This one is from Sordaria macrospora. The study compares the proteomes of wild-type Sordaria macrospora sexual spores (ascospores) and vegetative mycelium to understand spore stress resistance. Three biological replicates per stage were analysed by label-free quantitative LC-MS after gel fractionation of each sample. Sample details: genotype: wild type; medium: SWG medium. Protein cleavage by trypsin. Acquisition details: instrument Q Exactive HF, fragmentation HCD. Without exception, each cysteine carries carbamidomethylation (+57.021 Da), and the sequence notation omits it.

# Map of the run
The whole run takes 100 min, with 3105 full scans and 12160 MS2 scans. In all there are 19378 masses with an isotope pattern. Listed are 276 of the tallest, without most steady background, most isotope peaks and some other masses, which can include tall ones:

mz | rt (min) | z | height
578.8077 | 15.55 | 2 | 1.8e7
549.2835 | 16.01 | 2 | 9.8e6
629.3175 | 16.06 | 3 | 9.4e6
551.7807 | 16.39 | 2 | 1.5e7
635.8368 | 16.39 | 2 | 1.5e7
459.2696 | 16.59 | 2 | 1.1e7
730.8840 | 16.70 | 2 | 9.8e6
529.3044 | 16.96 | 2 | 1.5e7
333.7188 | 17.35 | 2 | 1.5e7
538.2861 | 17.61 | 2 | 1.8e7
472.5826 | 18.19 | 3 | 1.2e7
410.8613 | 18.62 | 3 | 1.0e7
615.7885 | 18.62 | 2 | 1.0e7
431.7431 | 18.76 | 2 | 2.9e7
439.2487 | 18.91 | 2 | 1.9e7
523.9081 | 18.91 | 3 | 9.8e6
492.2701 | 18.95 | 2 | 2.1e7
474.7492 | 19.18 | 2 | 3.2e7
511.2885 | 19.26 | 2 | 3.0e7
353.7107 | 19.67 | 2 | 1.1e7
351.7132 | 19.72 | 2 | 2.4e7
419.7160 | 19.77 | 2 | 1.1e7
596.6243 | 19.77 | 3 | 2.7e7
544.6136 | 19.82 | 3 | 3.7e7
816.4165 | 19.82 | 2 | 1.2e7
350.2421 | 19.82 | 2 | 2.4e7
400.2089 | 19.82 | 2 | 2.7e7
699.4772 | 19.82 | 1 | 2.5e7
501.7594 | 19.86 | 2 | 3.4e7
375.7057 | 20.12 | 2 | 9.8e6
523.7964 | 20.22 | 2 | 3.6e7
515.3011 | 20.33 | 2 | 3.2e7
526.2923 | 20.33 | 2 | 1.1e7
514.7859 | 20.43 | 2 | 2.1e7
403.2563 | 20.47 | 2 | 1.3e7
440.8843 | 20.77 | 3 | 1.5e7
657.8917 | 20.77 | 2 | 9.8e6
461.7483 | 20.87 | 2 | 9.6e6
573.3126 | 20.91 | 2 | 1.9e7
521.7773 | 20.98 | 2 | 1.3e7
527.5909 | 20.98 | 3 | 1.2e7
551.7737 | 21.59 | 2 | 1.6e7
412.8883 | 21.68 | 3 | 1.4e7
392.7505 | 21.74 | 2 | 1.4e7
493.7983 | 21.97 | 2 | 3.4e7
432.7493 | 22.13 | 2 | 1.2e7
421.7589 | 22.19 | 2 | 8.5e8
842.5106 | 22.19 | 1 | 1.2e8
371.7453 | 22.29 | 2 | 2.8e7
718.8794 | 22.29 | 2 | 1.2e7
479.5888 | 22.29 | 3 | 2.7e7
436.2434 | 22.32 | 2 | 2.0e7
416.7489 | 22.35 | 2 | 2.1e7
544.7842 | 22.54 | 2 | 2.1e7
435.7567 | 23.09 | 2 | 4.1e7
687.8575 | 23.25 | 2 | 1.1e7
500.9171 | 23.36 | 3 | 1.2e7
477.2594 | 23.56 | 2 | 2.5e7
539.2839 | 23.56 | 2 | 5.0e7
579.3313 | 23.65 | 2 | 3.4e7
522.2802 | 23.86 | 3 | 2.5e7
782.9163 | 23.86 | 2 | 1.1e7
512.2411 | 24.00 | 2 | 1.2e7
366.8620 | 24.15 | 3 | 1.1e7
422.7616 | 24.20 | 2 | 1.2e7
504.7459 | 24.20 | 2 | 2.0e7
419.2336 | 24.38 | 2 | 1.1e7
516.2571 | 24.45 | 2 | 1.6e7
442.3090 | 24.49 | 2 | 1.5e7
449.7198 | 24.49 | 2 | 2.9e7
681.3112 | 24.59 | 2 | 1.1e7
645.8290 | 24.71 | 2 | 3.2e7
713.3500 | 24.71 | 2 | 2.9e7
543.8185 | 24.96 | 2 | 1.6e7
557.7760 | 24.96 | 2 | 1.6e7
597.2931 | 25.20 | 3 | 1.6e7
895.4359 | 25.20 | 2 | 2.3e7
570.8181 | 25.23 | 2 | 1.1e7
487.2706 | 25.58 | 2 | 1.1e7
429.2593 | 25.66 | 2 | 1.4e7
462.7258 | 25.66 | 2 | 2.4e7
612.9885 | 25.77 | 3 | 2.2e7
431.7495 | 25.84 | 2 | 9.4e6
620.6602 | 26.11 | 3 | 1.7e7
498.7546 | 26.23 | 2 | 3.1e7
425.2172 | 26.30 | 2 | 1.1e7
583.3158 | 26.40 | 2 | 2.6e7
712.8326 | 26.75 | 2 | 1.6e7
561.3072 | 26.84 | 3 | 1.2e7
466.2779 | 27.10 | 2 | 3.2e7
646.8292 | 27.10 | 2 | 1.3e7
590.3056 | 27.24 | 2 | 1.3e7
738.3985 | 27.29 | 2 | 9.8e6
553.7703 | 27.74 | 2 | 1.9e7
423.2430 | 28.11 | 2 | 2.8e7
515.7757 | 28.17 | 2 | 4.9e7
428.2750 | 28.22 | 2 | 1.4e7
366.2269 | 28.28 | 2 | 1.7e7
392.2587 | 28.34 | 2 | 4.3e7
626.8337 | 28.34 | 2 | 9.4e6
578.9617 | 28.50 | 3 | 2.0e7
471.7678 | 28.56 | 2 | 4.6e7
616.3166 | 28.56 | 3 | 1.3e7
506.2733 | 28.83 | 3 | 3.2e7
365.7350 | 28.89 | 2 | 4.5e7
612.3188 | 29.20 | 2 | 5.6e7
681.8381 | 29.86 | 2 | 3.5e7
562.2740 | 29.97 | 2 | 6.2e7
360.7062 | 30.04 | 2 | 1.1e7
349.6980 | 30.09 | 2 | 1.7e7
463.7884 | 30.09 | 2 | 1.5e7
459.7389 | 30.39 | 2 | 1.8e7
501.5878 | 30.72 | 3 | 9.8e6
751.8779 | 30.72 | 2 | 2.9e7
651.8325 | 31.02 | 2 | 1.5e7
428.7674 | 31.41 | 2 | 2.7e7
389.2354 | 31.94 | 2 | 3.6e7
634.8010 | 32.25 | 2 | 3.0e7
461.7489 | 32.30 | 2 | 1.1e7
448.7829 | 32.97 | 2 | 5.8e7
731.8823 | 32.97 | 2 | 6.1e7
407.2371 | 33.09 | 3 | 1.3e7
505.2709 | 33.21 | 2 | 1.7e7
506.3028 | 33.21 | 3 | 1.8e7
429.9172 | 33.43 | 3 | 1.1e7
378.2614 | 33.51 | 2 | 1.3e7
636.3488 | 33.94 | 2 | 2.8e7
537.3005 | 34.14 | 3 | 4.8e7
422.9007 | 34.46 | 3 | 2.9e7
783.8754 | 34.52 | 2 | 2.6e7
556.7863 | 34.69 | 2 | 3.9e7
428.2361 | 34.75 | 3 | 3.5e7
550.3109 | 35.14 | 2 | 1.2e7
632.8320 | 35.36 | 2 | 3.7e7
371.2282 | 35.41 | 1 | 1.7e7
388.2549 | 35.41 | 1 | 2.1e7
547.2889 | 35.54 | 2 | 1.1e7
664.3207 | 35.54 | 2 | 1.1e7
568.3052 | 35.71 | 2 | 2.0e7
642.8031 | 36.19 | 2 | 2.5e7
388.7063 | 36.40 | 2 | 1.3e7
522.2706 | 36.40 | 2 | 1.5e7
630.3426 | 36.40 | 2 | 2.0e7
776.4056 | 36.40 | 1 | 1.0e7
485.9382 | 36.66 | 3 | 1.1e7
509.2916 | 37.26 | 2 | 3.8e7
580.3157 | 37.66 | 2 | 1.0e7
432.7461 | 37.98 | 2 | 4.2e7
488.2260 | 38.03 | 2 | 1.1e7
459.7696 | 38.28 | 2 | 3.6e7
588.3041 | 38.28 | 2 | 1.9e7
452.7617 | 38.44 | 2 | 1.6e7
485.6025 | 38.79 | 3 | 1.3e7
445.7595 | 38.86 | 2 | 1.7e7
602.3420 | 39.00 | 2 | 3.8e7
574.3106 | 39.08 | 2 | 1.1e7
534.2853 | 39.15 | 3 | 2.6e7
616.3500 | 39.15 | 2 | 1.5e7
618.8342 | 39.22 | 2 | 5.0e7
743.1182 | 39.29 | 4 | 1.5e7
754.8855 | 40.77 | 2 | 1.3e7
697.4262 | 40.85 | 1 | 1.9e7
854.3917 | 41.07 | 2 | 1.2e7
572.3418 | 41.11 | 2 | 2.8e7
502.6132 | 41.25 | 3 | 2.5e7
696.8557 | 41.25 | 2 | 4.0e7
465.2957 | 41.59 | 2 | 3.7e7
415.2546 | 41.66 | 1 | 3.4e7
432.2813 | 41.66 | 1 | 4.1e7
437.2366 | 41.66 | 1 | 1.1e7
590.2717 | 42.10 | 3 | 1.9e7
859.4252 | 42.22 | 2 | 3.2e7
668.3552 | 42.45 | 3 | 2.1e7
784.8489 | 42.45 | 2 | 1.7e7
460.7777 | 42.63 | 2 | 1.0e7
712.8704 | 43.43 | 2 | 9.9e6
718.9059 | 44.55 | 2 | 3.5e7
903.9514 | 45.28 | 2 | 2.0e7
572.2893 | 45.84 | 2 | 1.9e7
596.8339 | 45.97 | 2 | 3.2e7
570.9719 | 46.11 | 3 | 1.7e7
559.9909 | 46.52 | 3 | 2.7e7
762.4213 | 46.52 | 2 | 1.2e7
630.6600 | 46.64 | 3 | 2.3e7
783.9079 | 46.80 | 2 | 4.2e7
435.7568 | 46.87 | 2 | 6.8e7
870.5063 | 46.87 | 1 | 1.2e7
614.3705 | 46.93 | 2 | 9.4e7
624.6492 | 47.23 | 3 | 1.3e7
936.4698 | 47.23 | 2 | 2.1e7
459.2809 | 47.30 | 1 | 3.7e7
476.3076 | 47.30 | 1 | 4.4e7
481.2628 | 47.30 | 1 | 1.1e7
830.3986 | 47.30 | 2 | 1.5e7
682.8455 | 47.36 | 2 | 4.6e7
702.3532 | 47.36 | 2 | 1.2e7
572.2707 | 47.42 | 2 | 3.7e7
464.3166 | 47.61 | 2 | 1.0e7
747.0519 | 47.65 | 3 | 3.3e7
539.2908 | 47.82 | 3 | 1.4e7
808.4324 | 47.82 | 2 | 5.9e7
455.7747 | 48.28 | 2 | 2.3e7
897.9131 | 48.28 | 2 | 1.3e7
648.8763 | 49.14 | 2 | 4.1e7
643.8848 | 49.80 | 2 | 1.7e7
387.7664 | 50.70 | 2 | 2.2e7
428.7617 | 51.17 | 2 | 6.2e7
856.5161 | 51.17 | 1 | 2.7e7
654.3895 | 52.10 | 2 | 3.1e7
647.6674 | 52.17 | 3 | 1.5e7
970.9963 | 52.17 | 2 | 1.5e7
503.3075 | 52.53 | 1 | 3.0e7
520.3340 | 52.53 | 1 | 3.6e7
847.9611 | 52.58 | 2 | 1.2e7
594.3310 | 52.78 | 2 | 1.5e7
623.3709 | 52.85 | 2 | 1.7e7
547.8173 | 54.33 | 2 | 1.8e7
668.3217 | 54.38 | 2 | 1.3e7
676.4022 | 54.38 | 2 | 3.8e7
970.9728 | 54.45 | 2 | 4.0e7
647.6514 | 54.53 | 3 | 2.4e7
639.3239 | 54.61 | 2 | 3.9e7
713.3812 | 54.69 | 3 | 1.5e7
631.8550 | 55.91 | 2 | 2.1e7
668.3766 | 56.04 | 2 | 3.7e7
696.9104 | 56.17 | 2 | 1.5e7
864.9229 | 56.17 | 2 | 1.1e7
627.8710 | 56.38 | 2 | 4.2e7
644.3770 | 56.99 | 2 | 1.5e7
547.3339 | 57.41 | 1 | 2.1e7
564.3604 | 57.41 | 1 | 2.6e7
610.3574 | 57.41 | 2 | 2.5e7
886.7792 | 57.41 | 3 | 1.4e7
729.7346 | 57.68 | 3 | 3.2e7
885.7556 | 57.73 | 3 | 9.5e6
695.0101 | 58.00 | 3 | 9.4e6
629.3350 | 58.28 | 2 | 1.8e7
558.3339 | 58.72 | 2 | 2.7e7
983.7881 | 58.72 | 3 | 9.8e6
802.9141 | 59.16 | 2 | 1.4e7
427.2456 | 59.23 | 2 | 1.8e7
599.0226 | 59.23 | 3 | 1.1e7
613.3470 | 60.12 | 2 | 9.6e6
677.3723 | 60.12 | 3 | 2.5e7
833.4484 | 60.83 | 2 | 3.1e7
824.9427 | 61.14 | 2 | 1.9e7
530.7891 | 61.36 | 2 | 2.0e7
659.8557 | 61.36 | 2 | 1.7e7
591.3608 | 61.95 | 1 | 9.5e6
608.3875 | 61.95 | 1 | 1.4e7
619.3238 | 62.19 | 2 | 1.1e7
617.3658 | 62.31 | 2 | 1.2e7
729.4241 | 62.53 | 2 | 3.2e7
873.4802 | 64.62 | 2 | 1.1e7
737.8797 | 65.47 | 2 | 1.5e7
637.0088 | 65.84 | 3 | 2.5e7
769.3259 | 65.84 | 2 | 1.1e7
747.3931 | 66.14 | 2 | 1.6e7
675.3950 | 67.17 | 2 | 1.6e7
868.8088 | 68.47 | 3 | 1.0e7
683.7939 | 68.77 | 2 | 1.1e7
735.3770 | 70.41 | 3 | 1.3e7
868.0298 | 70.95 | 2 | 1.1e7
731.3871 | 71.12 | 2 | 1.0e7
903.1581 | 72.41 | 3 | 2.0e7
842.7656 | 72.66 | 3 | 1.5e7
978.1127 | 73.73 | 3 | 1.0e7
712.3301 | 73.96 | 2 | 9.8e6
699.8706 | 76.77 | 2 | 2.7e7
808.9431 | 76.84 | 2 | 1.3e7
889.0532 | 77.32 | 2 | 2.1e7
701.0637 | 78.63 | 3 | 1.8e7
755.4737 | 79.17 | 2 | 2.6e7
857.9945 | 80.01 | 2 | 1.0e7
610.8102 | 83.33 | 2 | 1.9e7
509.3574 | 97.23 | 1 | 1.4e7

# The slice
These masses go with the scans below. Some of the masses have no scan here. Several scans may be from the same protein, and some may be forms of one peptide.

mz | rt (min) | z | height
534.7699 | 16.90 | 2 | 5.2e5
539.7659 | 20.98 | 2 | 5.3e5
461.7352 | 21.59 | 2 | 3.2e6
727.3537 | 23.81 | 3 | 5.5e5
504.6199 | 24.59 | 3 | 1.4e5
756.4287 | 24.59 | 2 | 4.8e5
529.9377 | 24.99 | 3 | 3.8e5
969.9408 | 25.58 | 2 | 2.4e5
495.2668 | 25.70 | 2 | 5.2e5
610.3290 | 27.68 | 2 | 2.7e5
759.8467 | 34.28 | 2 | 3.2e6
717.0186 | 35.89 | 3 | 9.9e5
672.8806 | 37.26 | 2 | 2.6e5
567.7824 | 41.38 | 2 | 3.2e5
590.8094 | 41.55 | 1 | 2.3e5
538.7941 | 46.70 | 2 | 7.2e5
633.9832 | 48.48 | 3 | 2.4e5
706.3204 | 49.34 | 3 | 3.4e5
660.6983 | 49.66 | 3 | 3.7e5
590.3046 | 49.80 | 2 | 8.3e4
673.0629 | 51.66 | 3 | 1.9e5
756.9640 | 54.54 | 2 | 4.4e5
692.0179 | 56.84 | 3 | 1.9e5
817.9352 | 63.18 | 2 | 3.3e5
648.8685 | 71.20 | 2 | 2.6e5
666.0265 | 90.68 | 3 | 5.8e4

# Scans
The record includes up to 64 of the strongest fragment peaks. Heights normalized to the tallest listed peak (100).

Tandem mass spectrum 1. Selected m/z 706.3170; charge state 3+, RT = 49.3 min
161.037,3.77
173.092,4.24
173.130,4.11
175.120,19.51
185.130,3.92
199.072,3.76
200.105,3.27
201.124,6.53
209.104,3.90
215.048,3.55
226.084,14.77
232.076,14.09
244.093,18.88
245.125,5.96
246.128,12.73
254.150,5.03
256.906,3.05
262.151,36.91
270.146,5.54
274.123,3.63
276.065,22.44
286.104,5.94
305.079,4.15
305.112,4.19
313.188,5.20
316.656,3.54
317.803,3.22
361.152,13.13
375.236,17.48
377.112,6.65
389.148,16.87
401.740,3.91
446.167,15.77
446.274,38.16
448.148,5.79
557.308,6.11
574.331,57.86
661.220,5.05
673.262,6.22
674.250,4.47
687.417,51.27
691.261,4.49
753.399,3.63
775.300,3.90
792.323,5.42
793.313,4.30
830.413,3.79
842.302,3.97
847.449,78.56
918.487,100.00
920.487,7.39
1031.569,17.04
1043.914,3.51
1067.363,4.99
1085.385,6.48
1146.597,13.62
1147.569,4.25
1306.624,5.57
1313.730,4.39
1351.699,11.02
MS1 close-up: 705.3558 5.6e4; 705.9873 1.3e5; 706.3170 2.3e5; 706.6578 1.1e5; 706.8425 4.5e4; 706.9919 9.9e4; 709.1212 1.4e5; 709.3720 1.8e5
Explained peaks: 175.120 (y1) | 262.151 (y2) | 375.236 (y3) | 446.274 (y4) | 574.331 (y5) | 687.417 (y6) | 847.449 (y7) | 918.487 (y8) | 1031.569 (y9) | 1146.597 (y10) | 1306.624 (y11) | 244.093 (b2) | 1085.385 (b10) | 245.125 (y2-17) | 557.308 (y5-17) | 830.413 (y7-17) | 226.084 (b2-18) | 389.148 (b3-18) | 446.167 (b4-18) | 792.323 (b8-18) | 173.092 (AT internal) | 173.130 (IS-28 internal) | 185.130 (IA internal) | 200.105 (QA internal) | 201.124 (IS internal) | 232.076 (AC internal) | 246.128 (CL-28 internal) | 274.123 (CL internal) | 276.065 (CD internal) | 313.188 (LQA internal) | 377.112 (TCD internal) | 448.148 (ATCD internal)
Best hit: ENYGSSATCDIACLQAISR selected as M+1 (99%)
From: Chorismate mutase (SMACR_04794, A0A8S9A422)

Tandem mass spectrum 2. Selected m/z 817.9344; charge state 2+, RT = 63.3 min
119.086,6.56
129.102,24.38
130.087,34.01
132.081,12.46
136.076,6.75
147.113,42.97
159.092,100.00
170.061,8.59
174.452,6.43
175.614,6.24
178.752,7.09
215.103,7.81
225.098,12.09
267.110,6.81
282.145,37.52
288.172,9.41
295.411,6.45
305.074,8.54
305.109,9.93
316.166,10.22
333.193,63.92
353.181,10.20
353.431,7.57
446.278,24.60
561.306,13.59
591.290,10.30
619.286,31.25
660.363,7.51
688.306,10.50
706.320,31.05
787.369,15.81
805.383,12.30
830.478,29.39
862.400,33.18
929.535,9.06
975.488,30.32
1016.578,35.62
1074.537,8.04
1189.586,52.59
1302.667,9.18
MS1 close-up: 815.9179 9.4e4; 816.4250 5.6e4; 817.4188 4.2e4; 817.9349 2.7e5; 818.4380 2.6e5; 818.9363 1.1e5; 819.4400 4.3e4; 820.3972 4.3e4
Explained peaks: 147.113 (y1) | 333.193 (y2) | 446.278 (y3) | 561.306 (y4) | 660.363 (y5) | 830.478 (y7) | 929.535 (y8) | 1016.578 (y9) | 282.145 (b3) | 353.181 (b4) | 619.286 (b6) | 706.320 (b7) | 805.383 (b8) | 862.400 (b9) | 975.488 (b10) | 1074.537 (b11) | 1189.586 (b12) | 1302.667 (b13) | 129.102 (y1-18) | 130.087 (y1-17) | 316.166 (y2-17) | 688.306 (b7-18) | 787.369 (b8-18) | 591.290 (a6) | 215.103 (VD internal) | 225.098 (HS internal) | 267.110 (EH internal) | 159.092 (W immonium)
Best hit: (pyro)-QVAAEHSVGLVDLWK (99%)
From: SGNH hydrolase-type esterase domain-containing protein (SMACR_08835, A0A8S8ZB01)

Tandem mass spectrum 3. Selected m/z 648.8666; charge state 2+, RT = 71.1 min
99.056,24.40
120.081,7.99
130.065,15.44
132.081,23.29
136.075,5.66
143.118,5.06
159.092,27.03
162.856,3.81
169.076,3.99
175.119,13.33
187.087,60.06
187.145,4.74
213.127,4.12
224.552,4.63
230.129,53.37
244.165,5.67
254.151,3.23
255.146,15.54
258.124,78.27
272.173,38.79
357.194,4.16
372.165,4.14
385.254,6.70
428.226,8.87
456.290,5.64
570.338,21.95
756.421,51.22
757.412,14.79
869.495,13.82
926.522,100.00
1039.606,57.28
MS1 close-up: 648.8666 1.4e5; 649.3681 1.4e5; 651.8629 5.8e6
Explained peaks: 175.119 (y1) | 272.173 (y2) | 385.254 (y3) | 456.290 (y4) | 570.338 (y5) | 756.421 (y6) | 869.495 (y7) | 926.522 (y8) | 1039.606 (y9) | 258.124 (b2) | 428.226 (b4) | 255.146 (y2-17) | 230.129 (a2) | 357.194 (WLG internal) | 372.165 (WNA internal) | 159.092 (W immonium)
Best hit: AWLGLWNALPR (99%)
From: N-acetyltransferase domain-containing protein (SMACR_04641, A0A8S8ZBM8)

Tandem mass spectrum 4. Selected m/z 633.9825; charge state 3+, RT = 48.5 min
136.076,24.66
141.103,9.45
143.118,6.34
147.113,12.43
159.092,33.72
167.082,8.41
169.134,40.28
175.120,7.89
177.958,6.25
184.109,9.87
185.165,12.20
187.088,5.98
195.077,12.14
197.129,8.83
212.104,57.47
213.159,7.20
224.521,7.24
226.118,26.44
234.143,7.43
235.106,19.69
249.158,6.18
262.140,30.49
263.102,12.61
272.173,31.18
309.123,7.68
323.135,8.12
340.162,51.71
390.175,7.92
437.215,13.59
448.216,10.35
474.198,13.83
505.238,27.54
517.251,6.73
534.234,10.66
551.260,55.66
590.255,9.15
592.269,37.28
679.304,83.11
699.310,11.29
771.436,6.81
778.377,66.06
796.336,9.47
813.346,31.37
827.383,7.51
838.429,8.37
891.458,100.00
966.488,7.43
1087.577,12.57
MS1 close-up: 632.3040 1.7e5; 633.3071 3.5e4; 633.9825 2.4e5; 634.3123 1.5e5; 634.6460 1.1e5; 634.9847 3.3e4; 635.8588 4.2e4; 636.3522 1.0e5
Explained peaks: -
Best hit: no reliable match

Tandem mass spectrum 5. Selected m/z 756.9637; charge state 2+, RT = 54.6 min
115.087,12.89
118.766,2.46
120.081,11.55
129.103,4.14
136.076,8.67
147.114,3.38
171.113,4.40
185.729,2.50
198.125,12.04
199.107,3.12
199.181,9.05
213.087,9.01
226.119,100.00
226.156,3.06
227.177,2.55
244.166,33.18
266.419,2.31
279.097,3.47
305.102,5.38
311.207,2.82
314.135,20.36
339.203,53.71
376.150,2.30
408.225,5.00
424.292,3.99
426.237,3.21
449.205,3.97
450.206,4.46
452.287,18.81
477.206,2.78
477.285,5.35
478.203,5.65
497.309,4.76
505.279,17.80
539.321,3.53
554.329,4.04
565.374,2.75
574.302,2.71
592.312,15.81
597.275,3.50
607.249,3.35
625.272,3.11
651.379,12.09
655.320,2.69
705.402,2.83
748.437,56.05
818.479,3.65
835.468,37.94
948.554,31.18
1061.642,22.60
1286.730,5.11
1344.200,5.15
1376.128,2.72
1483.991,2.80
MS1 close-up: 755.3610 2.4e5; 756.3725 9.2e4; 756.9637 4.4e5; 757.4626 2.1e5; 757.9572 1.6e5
Explained peaks: 147.114 (y1) | 244.166 (y2) | 497.309 (y5) | 554.329 (y6) | 651.379 (y7) | 748.437 (y8) | 835.468 (y9) | 948.554 (y10) | 1061.642 (y11) | 1286.730 (y13) | 227.177 (b2) | 452.287 (b4) | 565.374 (b5) | 129.103 (y1-18) | 226.156 (y2-18) | 199.181 (a2) | 424.292 (a4) | 339.203 (LPQ internal) | 408.225 (PGPGV internal) | 505.279 (PPGPGV internal) | 539.321 (PQIIS internal)
Best hit: LLPQIISPPGPGVPK (99%)
From: SGNH hydrolase-type esterase domain-containing protein (SMACR_08835, A0A8S8ZB01)

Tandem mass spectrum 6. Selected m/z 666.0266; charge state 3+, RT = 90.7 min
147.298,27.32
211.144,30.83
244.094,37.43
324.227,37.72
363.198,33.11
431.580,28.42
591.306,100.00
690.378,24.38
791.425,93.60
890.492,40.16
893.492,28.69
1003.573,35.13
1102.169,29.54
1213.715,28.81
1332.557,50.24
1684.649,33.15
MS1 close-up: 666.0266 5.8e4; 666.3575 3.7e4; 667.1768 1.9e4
Explained peaks: 363.198 (y3) | 591.306 (y5) | 690.378 (y6) | 791.425 (y7) | 890.492 (y8) | 1003.573 (y9) | 1213.715 (y11) | 211.144 (PI internal) | 244.094 (ADG internal) | 324.227 (PLL internal)
Best hit: (ac)-AADGPITDPLLVTVLDTSR (90%)
From: THOC5 protein (SMACR_02959, A0A8S8ZX93)

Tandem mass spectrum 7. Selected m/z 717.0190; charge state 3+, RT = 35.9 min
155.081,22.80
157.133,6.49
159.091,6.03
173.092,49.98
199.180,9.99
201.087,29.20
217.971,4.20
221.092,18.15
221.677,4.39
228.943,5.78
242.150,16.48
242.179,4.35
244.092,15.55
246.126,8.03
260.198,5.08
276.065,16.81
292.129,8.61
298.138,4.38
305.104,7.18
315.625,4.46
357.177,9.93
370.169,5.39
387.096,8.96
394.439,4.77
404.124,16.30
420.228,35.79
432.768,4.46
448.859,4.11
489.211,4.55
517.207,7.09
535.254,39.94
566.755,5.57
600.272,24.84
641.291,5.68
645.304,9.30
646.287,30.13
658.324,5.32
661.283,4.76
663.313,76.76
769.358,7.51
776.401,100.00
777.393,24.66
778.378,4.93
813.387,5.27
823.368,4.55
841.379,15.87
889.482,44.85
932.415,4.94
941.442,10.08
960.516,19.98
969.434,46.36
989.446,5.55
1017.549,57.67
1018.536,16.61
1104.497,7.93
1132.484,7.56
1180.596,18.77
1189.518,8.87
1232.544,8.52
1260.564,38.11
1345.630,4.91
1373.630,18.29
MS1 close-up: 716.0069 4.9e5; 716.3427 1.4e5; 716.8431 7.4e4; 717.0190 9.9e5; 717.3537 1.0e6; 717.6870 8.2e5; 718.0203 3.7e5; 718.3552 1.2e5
Explained peaks: 260.198 (y2) | 420.228 (y3) | 535.254 (y4) | 663.313 (y5) | 776.401 (y6) | 889.482 (y7) | 960.516 (y8) | 1017.549 (y9) | 1180.596 (y10) | 201.087 (b2) | 600.272 (b5) | 841.379 (b8) | 969.434 (b9) | 1132.484 (b10) | 566.755 (b10^2+) | 1189.518 (b11) | 1260.564 (b12) | 1373.630 (b13) | 645.304 (y5-18) | 646.287 (y5-17) | 292.129 (b5-17^2+) | 823.368 (b8-18) | 173.092 (a2) | 813.387 (a8) | 941.442 (a9) | 155.081 (PG internal) | 221.092 (YG internal) | 242.150 (IQ internal) | 244.092 (QD internal) | 276.065 (DC internal) | 357.177 (IQD internal) | 370.169 (PGSQ internal) | 404.124 (QDC internal) | 517.207 (IQDC internal)
Best hit: AEQDRPGSQYGALIQDCIK (99%)
From: Uridylate kinase (SMACR_00632, A0A8S8ZXP7)

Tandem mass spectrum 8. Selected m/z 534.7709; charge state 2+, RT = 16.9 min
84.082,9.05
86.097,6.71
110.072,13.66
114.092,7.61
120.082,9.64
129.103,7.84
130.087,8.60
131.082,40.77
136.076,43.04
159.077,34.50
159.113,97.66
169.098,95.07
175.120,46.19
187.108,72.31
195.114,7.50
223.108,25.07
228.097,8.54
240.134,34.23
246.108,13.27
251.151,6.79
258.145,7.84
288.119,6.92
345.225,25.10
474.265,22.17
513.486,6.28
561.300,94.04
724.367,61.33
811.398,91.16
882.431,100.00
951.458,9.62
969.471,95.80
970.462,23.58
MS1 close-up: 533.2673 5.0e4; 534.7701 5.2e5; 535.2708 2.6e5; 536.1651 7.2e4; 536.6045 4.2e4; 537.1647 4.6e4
Explained peaks: 175.120 (y1) | 345.225 (y3) | 474.265 (y4) | 561.300 (y5) | 724.367 (y6) | 811.398 (y7) | 882.431 (y8) | 969.471 (y9) | 187.108 (b2) | 258.145 (b3) | 951.458 (y9-18) | 169.098 (b2-18) | 240.134 (b3-18) | 159.113 (a2) | 131.082 (SA-28 internal) | 159.077 (SA internal) | 228.097 (SAS-18 internal) | 246.108 (SAS internal) | 288.119 (SEA internal) | 136.076 (Y immonium)
Best hit: VSASYSEAVR (99%)
From: SGNH hydrolase-type esterase domain-containing protein (SMACR_08835, A0A8S8ZB01)

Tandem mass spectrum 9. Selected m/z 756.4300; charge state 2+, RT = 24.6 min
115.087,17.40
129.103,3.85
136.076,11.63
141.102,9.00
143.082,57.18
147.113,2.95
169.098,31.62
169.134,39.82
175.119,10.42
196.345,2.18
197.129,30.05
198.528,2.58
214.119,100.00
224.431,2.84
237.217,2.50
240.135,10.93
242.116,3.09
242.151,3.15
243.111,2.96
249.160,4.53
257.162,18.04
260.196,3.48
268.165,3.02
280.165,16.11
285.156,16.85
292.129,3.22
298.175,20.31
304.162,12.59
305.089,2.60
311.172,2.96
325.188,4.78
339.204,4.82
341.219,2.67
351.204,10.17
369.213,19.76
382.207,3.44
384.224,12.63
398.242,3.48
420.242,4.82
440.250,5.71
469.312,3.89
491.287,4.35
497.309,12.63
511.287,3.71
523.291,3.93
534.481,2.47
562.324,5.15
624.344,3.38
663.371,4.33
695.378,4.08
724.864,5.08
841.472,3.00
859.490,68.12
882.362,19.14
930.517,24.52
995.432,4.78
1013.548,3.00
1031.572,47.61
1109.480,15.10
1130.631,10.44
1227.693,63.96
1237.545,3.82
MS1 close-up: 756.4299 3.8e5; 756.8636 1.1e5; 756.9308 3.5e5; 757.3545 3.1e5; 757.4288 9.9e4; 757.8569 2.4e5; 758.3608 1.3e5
Explained peaks: 147.113 (y1) | 420.242 (y4) | 491.287 (y5) | 562.324 (y6) | 663.371 (y7) | 859.490 (y9) | 930.517 (y10) | 1031.572 (y11) | 1130.631 (y12) | 1227.693 (y13) | 143.082 (b2) | 214.119 (b3) | 285.156 (b4) | 382.207 (b5) | 129.103 (y1-18) | 841.472 (y9-18) | 1013.548 (y11-18) | 115.087 (a2) | 257.162 (a4) | 141.102 (AP-28 internal) | 169.098 (AP internal) | 169.134 (PV-28 internal) | 197.129 (PV internal) | 240.135 (AAP internal) | 268.165 (APV internal) | 280.165 (PVT-18 internal) | 298.175 (PVT internal) | 311.172 (AAAP internal) | 339.204 (AAPV internal) | 369.213 (APVT internal) | 440.250 (PVTAA internal)
Best hit: AAAAPVTAPVTAATTAK (99%)
From: VanZ-like domain-containing protein (SMACR_08744, A0A8S8ZW91)

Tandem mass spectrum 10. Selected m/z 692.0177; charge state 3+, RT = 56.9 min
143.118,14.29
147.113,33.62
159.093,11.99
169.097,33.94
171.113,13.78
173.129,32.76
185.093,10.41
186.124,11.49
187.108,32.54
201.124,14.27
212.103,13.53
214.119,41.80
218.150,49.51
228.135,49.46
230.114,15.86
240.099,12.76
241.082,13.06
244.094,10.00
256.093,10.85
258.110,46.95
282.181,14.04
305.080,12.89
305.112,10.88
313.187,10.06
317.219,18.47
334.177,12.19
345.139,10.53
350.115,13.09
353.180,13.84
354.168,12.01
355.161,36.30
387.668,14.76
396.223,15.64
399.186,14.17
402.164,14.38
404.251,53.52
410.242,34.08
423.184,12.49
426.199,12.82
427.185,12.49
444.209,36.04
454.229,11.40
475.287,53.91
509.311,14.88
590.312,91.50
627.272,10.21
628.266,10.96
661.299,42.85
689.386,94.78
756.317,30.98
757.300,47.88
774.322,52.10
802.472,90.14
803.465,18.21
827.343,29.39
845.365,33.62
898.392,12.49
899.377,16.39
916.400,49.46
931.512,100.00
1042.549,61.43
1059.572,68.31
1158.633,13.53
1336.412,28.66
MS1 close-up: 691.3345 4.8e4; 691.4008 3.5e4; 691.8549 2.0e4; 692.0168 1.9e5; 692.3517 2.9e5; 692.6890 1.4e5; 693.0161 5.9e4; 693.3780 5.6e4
Explained peaks: 147.113 (y1) | 218.150 (y2) | 317.219 (y3) | 404.251 (y4) | 475.287 (y5) | 590.312 (y6) | 689.386 (y7) | 802.472 (y8) | 931.512 (y9) | 1059.572 (y10) | 1158.633 (y11) | 230.114 (b2) | 345.139 (b3) | 444.209 (b4) | 774.322 (b7) | 845.365 (b8) | 916.400 (b9) | 201.124 (y2-17) | 1042.549 (y10-17) | 212.103 (b2-18) | 426.199 (b4-18) | 427.185 (b4-17) | 627.272 (b6-18) | 628.266 (b6-17) | 756.317 (b7-18) | 757.300 (b7-17) | 898.392 (b9-18) | 899.377 (b9-17) | 143.118 (AV-28 internal) | 169.097 (VS-18 internal) | 171.113 (AV internal) | 187.108 (VS internal) | 228.135 (VQ internal) | 240.099 (QE-18 internal) | 244.094 (NE internal) | 258.110 (QE internal) | 402.164 (SNEA internal)
Best hit: QTDVSNEAAVQELVDASVAK (99%)
From: Uncharacterized protein (SMACR_01294, A0A8S8ZWB9)

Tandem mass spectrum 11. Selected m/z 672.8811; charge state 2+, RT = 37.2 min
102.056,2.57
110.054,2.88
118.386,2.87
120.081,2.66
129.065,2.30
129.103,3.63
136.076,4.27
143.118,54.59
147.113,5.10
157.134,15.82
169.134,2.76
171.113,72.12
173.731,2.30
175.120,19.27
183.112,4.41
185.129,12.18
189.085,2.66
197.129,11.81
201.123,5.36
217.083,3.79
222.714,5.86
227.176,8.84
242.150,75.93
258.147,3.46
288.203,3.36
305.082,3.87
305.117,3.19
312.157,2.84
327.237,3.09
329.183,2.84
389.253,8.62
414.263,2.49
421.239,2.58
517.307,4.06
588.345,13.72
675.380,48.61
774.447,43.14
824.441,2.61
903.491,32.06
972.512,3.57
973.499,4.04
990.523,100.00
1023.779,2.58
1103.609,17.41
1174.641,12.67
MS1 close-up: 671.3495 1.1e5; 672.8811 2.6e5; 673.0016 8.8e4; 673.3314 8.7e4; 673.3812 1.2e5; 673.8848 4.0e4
Explained peaks: 175.120 (y1) | 288.203 (y2) | 389.253 (y3) | 517.307 (y4) | 588.345 (y5) | 675.380 (y6) | 774.447 (y7) | 903.491 (y8) | 990.523 (y9) | 1103.609 (y10) | 1174.641 (y11) | 171.113 (b2) | 242.150 (b3) | 972.512 (y9-18) | 973.499 (y9-17) | 143.118 (a2) | 157.134 (IA-28 internal) | 183.112 (LS-18 internal) | 185.129 (IA internal) | 189.085 (SE-28 internal) | 201.123 (LS internal) | 217.083 (SE internal) | 258.147 (VSA internal) | 102.056 (E immonium)
Best hit: GIALSEVSAQTIR (99%)
From: NADP-dependent oxidoreductase domain-containing protein (SMACR_00351, A0A8S8ZF76)

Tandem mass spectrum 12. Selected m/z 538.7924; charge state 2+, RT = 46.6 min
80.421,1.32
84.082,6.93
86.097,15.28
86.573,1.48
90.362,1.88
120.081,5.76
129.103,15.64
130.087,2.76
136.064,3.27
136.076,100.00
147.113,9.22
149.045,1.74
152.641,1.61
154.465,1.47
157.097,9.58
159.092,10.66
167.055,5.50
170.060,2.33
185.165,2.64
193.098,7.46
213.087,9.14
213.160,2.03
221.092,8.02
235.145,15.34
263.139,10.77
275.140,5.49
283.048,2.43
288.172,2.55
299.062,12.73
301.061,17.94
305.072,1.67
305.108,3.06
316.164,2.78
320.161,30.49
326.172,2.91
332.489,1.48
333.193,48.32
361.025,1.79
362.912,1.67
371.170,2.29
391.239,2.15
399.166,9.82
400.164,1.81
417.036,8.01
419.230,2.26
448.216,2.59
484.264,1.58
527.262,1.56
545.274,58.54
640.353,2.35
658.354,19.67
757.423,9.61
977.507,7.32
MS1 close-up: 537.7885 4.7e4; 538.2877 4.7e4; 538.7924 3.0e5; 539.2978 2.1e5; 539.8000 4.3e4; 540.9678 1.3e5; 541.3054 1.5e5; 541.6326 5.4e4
Explained peaks: 147.113 (y1) | 333.193 (y2) | 448.216 (y3) | 545.274 (y4) | 658.354 (y5) | 757.423 (y6) | 977.507 (y8) | 157.097 (b2) | 320.161 (b3) | 419.230 (b4) | 130.087 (y1-17) | 316.164 (y2-17) | 527.262 (y4-18) | 640.353 (y5-18) | 129.103 (a2) | 185.165 (VL-28 internal) | 193.098 (GY-28 internal) | 213.087 (PD internal) | 213.160 (VL internal) | 221.092 (GY internal) | 235.145 (YV-28 internal) | 263.139 (YV internal) | 326.172 (LPD internal) | 399.166 (PDW internal) | 84.082 (K-17 immonium) | 86.097 (L/I immonium) | 136.076 (Y immonium) | 159.092 (W immonium)
Best hit: VGYVLPDWK (99%)
From: SGNH hydrolase-type esterase domain-containing protein (SMACR_08835, A0A8S8ZB01)

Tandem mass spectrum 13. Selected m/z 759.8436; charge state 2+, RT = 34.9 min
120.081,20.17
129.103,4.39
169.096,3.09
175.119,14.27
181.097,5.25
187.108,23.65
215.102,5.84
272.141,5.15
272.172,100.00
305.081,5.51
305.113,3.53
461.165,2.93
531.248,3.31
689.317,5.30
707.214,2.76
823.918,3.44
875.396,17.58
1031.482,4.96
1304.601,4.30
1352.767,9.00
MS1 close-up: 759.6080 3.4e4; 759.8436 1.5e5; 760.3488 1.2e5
Explained peaks: 175.119 (y1) | 272.172 (y2) | 531.248 (y5) | 689.317 (y7) | 875.396 (y8) | 1031.482 (y10) | 1304.601 (y13) | 215.102 (b2) | 187.108 (a2)
Best hit: DVDGTGVWSAGSDPR (99%)
From: Lincomycin-condensing protein lmbA (SMACR_04456, A0A8S8ZUP2)

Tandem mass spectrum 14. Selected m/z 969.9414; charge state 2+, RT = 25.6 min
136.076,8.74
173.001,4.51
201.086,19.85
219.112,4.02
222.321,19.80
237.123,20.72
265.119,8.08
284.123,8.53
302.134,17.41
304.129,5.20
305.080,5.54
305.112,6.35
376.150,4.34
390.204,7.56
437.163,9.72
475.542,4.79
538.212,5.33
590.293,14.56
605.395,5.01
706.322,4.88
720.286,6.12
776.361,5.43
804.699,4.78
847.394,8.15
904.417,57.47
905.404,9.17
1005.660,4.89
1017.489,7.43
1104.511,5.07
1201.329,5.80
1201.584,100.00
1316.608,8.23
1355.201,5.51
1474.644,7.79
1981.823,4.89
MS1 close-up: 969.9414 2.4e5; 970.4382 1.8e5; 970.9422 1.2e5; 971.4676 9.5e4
Explained peaks: 390.204 (y3) | 590.293 (y5) | 776.361 (y7) | 847.394 (y8) | 904.417 (y9) | 1017.489 (y10) | 1104.511 (y11) | 1201.584 (y12) | 1316.608 (y13) | 201.086 (b2) | 302.134 (b3) | 284.123 (b3-18) | 720.286 (b7-18) | 237.123 (TY-28 internal) | 265.119 (TY internal) | 136.076 (Y immonium)
Best hit: AETYGTDPSIGAADAESQR (99%)
From: Chorismate mutase (SMACR_04794, A0A8S9A422)

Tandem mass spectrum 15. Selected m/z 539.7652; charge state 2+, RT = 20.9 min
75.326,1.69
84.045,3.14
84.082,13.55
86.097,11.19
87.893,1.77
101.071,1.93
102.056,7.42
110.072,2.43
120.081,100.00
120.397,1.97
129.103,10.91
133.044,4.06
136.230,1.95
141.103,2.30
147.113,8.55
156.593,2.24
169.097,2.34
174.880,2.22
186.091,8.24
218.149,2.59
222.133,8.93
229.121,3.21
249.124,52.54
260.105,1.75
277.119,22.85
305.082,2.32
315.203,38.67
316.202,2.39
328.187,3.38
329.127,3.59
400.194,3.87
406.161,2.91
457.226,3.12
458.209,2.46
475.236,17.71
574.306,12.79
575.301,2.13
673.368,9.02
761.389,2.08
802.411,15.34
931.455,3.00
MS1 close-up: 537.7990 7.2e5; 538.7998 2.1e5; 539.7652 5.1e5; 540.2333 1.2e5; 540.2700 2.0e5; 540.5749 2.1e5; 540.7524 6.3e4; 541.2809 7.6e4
Explained peaks: 147.113 (y1) | 218.149 (y2) | 315.203 (y3) | 475.236 (y4) | 574.306 (y5) | 673.368 (y6) | 802.411 (y7) | 931.455 (y8) | 277.119 (b2) | 406.161 (b3) | 129.103 (y1-18) | 458.209 (y4-17) | 457.226 (y8-18^2+) | 249.124 (a2) | 141.103 (PA-28 internal) | 169.097 (PA internal) | 260.105 (VC internal) | 328.187 (EVV internal) | 329.127 (CPA internal) | 84.045 (E-18 immonium) | 84.082 (K-17 immonium) | 102.056 (E immonium) | 120.081 (F immonium) | 133.044 (C(cam) immonium)
Best hit: FEEVVCPAK (99%)
From: Uridylate kinase (SMACR_00632, A0A8S8ZXP7)

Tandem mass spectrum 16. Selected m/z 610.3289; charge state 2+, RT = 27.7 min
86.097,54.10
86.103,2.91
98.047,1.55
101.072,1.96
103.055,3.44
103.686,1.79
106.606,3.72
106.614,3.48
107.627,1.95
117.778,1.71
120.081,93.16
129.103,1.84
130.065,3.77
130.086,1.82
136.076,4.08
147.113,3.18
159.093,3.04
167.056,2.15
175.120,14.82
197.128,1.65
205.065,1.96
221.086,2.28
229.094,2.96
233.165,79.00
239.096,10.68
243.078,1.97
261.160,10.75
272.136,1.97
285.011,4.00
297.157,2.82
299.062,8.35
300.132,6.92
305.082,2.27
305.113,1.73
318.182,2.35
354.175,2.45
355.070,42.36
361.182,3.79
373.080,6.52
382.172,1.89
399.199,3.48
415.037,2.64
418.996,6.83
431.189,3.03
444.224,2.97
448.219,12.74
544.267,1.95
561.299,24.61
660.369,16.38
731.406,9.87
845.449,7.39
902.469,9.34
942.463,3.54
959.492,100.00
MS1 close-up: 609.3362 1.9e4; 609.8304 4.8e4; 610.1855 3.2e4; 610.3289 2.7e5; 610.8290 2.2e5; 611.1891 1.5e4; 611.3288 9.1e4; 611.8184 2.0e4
Explained peaks: 175.120 (y1) | 361.182 (y3) | 448.219 (y4) | 561.299 (y5) | 660.369 (y6) | 731.406 (y7) | 845.449 (y8) | 902.469 (y9) | 959.492 (y10) | 261.160 (b2) | 318.182 (b3) | 431.189 (y4-17) | 942.463 (y10-17) | 233.165 (a2) | 229.094 (GGN internal) | 300.132 (GGNA internal) | 86.097 (L/I immonium) | 120.081 (F immonium)
Best hit: FIGGNAVISGER (99%)
From: Uncharacterized protein (SMACR_03254, A0A8S8ZY06)

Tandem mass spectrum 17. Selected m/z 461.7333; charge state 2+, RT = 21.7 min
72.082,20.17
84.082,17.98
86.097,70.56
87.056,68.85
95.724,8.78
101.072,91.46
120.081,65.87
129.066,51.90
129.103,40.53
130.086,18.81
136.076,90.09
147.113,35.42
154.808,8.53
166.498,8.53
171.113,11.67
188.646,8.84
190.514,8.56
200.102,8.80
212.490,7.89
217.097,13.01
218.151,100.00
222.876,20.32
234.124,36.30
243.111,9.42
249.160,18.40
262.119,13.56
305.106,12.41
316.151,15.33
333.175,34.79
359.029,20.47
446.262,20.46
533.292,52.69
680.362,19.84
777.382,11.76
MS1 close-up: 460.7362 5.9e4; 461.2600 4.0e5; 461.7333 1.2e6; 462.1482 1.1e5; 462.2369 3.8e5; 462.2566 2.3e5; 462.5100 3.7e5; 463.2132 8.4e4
Explained peaks: 147.113 (y1) | 218.151 (y2) | 333.175 (y3) | 446.262 (y4) | 533.292 (y5) | 680.362 (y6) | 129.066 (b2) | 243.111 (b3) | 129.103 (y1-18) | 130.086 (y1-17) | 316.151 (y3-17) | 777.382 (y7-17) | 101.072 (a2) | 234.124 (NF-28 internal) | 262.119 (NF internal) | 84.082 (K-17 immonium) | 86.097 (L/I immonium) | 87.056 (N immonium) | 120.081 (F immonium)
Best hit: GANFSLDAK (90%)
From: Lincomycin-condensing protein lmbA (SMACR_04456, A0A8S8ZUP2)

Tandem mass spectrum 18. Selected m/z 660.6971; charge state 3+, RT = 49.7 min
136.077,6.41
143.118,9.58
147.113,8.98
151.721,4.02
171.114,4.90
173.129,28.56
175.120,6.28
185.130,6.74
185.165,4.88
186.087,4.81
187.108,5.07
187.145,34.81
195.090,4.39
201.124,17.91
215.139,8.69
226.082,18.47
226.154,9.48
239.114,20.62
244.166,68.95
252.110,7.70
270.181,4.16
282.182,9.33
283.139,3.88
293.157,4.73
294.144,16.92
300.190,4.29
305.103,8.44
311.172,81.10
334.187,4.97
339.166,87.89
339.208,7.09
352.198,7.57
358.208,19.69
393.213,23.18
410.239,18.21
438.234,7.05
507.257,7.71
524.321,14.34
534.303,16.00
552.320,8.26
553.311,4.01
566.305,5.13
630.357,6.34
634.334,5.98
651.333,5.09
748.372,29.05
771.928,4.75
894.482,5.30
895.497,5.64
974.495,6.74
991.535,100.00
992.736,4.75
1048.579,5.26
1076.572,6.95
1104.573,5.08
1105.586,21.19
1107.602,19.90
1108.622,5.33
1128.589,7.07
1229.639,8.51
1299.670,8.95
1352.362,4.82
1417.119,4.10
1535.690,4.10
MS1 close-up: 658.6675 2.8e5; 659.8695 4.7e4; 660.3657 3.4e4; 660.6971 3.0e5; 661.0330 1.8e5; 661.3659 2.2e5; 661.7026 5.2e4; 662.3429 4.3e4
Explained peaks: 147.113 (y1) | 244.166 (y2) | 358.208 (y3) | 566.305 (y5) | 894.482 (y8) | 991.535 (y9) | 1128.589 (y10) | 1229.639 (y11) | 771.928 (y14^2+) | 226.082 (b2) | 339.166 (b3) | 438.234 (b4) | 226.154 (y2-18) | 974.495 (y9-17) | 507.257 (b5-18) | 311.172 (a3) | 410.239 (a4) | 173.129 (SI-28 internal) | 187.108 (VS internal) | 187.145 (IT-28 internal) | 201.124 (SI internal) | 215.139 (IT internal) | 239.114 (TH internal) | 252.110 (HN internal) | 282.182 (LVS-18 internal) | 300.190 (LVS internal) | 334.187 (ITH-18 internal) | 352.198 (ITH internal) | 634.334 (PNITAH internal)
Best hit: (pyro)-QNLVSIITHPNITAHNPK (99%)
From: SGNH hydrolase-type esterase domain-containing protein (SMACR_08835, A0A8S8ZB01)

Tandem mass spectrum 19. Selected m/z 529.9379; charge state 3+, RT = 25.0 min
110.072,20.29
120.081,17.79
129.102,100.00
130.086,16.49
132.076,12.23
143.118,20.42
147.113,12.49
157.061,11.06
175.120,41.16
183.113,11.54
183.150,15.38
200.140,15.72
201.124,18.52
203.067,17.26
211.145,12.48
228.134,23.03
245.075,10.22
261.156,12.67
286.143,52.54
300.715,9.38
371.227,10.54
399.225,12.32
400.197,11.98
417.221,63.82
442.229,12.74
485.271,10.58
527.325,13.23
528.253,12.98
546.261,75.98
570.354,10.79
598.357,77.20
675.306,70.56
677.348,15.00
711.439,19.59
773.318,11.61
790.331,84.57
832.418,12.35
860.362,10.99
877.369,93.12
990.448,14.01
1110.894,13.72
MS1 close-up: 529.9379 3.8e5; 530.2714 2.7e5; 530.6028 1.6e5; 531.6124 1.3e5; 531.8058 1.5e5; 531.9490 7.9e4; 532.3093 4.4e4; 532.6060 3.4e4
Explained peaks: 175.120 (y1) | 417.221 (y3) | 546.261 (y4) | 675.306 (y5) | 790.331 (y6) | 877.369 (y7) | 990.448 (y8) | 200.140 (b2) | 485.271 (b5) | 598.357 (b6) | 711.439 (b7) | 400.197 (y3-17) | 528.253 (y4-18) | 773.318 (y6-17) | 183.113 (b2-17) | 201.124 (LS internal) | 203.067 (SD internal) | 245.075 (DE internal) | 371.227 (GILS internal) | 399.225 (LDGI internal)
Best hit: AKLDGILSDEENQR (99%)
From: N-acetyltransferase domain-containing protein (SMACR_04641, A0A8S8ZBM8)

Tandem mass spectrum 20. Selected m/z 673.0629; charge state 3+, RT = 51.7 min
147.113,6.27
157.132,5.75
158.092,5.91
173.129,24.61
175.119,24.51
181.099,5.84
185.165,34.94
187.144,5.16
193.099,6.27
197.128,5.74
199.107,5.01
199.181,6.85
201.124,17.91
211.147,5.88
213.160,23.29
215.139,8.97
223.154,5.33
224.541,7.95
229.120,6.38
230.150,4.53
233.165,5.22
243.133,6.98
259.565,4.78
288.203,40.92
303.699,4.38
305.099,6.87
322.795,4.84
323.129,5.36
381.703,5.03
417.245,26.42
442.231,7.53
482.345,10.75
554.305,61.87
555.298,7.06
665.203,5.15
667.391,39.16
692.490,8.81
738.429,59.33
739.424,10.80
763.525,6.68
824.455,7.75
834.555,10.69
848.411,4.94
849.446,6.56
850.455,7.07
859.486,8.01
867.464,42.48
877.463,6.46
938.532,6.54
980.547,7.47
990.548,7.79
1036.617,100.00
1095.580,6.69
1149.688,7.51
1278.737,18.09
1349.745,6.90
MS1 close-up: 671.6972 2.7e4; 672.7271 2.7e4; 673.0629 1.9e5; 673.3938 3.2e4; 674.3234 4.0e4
Explained peaks: 175.119 (y1) | 288.203 (y2) | 417.245 (y3) | 554.305 (y4) | 667.391 (y5) | 738.429 (y6) | 867.464 (y7) | 980.547 (y8) | 1095.580 (y9) | 213.160 (b2) | 482.345 (b4) | 692.490 (b6) | 763.525 (b7) | 834.555 (b8) | 1036.617 (b10) | 1149.688 (b11) | 1278.737 (b12) | 158.092 (y1-17) | 849.446 (y7-18) | 850.455 (y7-17) | 233.165 (b4-17^2+) | 185.165 (a2) | 201.124 (DL-28 internal) | 215.139 (LE-28 internal) | 229.120 (DL internal) | 243.133 (LE internal)
Best hit: LVLRPLAASDLEALHELR selected as M+1 (99%)
From: N-acetyltransferase domain-containing protein (SMACR_04641, A0A8S8ZBM8)

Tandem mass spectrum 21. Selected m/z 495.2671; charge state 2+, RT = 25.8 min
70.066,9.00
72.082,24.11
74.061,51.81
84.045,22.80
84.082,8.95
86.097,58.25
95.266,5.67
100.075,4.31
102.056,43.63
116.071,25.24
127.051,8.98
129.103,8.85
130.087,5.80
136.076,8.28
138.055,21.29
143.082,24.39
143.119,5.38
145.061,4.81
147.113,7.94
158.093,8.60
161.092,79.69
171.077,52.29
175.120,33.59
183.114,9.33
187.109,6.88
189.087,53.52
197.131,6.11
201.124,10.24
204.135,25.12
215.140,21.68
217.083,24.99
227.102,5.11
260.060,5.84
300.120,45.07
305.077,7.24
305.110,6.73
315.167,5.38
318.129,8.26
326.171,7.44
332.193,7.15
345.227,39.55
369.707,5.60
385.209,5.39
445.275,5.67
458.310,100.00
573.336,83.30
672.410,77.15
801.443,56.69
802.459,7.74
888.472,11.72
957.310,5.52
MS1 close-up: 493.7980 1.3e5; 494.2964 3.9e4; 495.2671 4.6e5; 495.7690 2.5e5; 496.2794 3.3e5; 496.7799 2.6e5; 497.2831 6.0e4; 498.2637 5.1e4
Explained peaks: 175.120 (y1) | 345.227 (y3) | 458.310 (y4) | 573.336 (y5) | 672.410 (y6) | 801.443 (y7) | 888.472 (y8) | 189.087 (b2) | 318.129 (b3) | 158.093 (y1-17) | 171.077 (b2-18) | 300.120 (b3-18) | 74.061 (a1) | 161.092 (a2) | 217.083 (SE internal) | 385.209 (VDLG internal) | 72.082 (V immonium) | 84.045 (E-18 immonium) | 86.097 (L/I immonium) | 102.056 (E immonium)
Best hit: TSEVDLGIR (99%)
From: SGNH hydrolase-type esterase domain-containing protein (SMACR_08835, A0A8S8ZB01)

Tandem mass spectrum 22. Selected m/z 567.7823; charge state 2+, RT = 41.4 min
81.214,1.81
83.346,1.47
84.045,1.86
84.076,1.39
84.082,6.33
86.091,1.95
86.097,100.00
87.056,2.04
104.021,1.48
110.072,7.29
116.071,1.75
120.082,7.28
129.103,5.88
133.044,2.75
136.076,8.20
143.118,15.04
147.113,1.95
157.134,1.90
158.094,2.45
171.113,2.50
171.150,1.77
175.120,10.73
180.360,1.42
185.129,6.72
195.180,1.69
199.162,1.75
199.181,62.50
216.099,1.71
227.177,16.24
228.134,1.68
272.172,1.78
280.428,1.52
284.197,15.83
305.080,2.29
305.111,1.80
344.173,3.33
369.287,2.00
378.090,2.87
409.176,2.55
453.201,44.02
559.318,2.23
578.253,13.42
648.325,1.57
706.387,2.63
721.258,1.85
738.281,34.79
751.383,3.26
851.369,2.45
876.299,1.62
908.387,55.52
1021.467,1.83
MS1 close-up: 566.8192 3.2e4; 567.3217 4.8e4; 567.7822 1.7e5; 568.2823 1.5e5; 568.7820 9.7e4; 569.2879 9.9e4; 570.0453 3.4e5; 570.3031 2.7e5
Explained peaks: 175.120 (y1) | 578.253 (y4) | 738.281 (y5) | 851.369 (y6) | 908.387 (y7) | 1021.467 (y8) | 227.177 (b2) | 284.197 (b3) | 158.094 (y1-17) | 344.173 (y2-17) | 721.258 (y5-17) | 199.181 (a2) | 143.118 (IG-28 internal) | 171.113 (IG internal) | 378.090 (CGC internal) | 86.097 (L/I immonium) | 133.044 (C(cam) immonium)
Best hit: LIGICGCWR (99%)
From: N-acetyltransferase domain-containing protein (SMACR_04641, A0A8S8ZBM8)

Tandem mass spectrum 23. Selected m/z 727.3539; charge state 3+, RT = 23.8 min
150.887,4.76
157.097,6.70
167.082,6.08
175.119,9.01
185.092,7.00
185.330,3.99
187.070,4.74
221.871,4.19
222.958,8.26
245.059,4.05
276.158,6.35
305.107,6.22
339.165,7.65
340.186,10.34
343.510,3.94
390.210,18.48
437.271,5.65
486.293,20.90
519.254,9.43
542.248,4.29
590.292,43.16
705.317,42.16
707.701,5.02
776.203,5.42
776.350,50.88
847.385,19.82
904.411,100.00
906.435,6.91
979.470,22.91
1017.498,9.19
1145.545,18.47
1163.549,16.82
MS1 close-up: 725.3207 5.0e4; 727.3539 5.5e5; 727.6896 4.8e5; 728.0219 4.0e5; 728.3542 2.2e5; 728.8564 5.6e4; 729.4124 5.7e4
Relative to scan 14, this peptide measures about 241.17 Da heavier. Recurring here: scan 14's y3, y5, y7, y8, y9 and y10.
Explained peaks: 175.119 (y1) | 390.210 (y3) | 519.254 (y4) | 590.292 (y5) | 705.317 (y6) | 776.350 (y7) | 847.385 (y8) | 904.411 (y9) | 1017.498 (y10) | 979.470 (b9) | 1163.549 (b11) | 1145.545 (b11-18) | 157.097 (PS-28 internal) | 167.082 (PS-18 internal) | 185.092 (PS internal) | 187.070 (AD internal)
Best hit: LKAETYGTDPSIGAADAESQR (99%)
From: Chorismate mutase (SMACR_04794, A0A8S9A422)

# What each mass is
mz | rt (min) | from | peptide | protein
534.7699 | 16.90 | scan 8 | VSASYSEAVR | SGNH hydrolase-type esterase domain-containing protein (A0A8S8ZB01)
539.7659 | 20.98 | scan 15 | FEEVVCPAK | Uridylate kinase (A0A8S8ZXP7)
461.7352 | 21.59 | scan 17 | GANFSLDAK | Lincomycin-condensing protein lmbA (A0A8S8ZUP2)
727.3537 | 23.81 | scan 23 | LKAETYGTDPSIGAADAESQR | Chorismate mutase (A0A8S9A422)
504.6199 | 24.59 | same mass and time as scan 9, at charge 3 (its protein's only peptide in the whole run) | AAAAPVTAPVTAATTAK | VanZ-like domain-containing protein (A0A8S8ZW91) (rests on one peptide)
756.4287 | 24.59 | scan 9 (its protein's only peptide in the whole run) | AAAAPVTAPVTAATTAK | VanZ-like domain-containing protein (A0A8S8ZW91) (rests on one peptide)
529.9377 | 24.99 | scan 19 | AKLDGILSDEENQR | N-acetyltransferase domain-containing protein (A0A8S8ZBM8)
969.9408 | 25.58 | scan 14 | AETYGTDPSIGAADAESQR | Chorismate mutase (A0A8S9A422)
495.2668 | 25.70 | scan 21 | TSEVDLGIR | SGNH hydrolase-type esterase domain-containing protein (A0A8S8ZB01)
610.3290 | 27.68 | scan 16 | FIGGNAVISGER | Uncharacterized protein (A0A8S8ZY06)
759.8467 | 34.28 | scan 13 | DVDGTGVWSAGSDPR | Lincomycin-condensing protein lmbA (A0A8S8ZUP2)
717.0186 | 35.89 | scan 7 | AEQDRPGSQYGALIQDCIK | Uridylate kinase (A0A8S8ZXP7)
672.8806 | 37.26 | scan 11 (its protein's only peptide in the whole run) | GIALSEVSAQTIR | NADP-dependent oxidoreductase domain-containing protein (A0A8S8ZF76) (rests on one peptide)
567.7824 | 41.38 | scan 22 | LIGICGCWR | N-acetyltransferase domain-containing protein (A0A8S8ZBM8)
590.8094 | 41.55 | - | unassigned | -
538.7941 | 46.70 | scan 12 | VGYVLPDWK | SGNH hydrolase-type esterase domain-containing protein (A0A8S8ZB01)
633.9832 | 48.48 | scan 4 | unassigned | -
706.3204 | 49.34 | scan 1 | ENYGSSATCDIACLQAISR selected as M+1 | Chorismate mutase (A0A8S9A422)
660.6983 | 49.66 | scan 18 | (pyro)-QNLVSIITHPNITAHNPK | SGNH hydrolase-type esterase domain-containing protein (A0A8S8ZB01)
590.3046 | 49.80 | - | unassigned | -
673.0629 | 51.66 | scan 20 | LVLRPLAASDLEALHELR selected as M+1 | N-acetyltransferase domain-containing protein (A0A8S8ZBM8)
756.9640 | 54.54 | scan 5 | LLPQIISPPGPGVPK | SGNH hydrolase-type esterase domain-containing protein (A0A8S8ZB01)
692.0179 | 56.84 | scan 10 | QTDVSNEAAVQELVDASVAK | Uncharacterized protein (A0A8S8ZWB9)
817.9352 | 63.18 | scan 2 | (pyro)-QVAAEHSVGLVDLWK | SGNH hydrolase-type esterase domain-containing protein (A0A8S8ZB01)
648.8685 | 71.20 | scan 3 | AWLGLWNALPR | N-acetyltransferase domain-containing protein (A0A8S8ZBM8)
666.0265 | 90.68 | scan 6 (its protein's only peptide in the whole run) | (ac)-AADGPITDPLLVTVLDTSR | THOC5 protein (A0A8S8ZX93) (rests on one peptide)

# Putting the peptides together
- Scans 1, 14 and 23: 3 peptides of Chorismate mutase (SMACR_04794, A0A8S9A422). These scans cover residues 143-161 and 212-232 of its 269 residues.
- Scans 2, 5, 8, 12, 18 and 21: 6 peptides of SGNH hydrolase-type esterase domain-containing protein (SMACR_08835, A0A8S8ZB01). These scans cover residues 103-117, 148-165, 179-187, 191-215 and 285-293 of its 305 residues.
- Scans 3, 19, 20 and 22: 4 peptides of N-acetyltransferase domain-containing protein (SMACR_04641, A0A8S8ZBM8). These scans cover residues 37-54, 77-90, 105-113 and 143-153 of its 243 residues.
- Scans 7 and 15: 2 peptides of Uridylate kinase (SMACR_00632, A0A8S8ZXP7). These scans cover residues 173-191 and 238-246 of its 331 residues.
- Scans 13 and 17: 2 peptides of Lincomycin-condensing protein lmbA (SMACR_04456, A0A8S8ZUP2). These scans cover residues 446-454 and 581-595 of its 603 residues.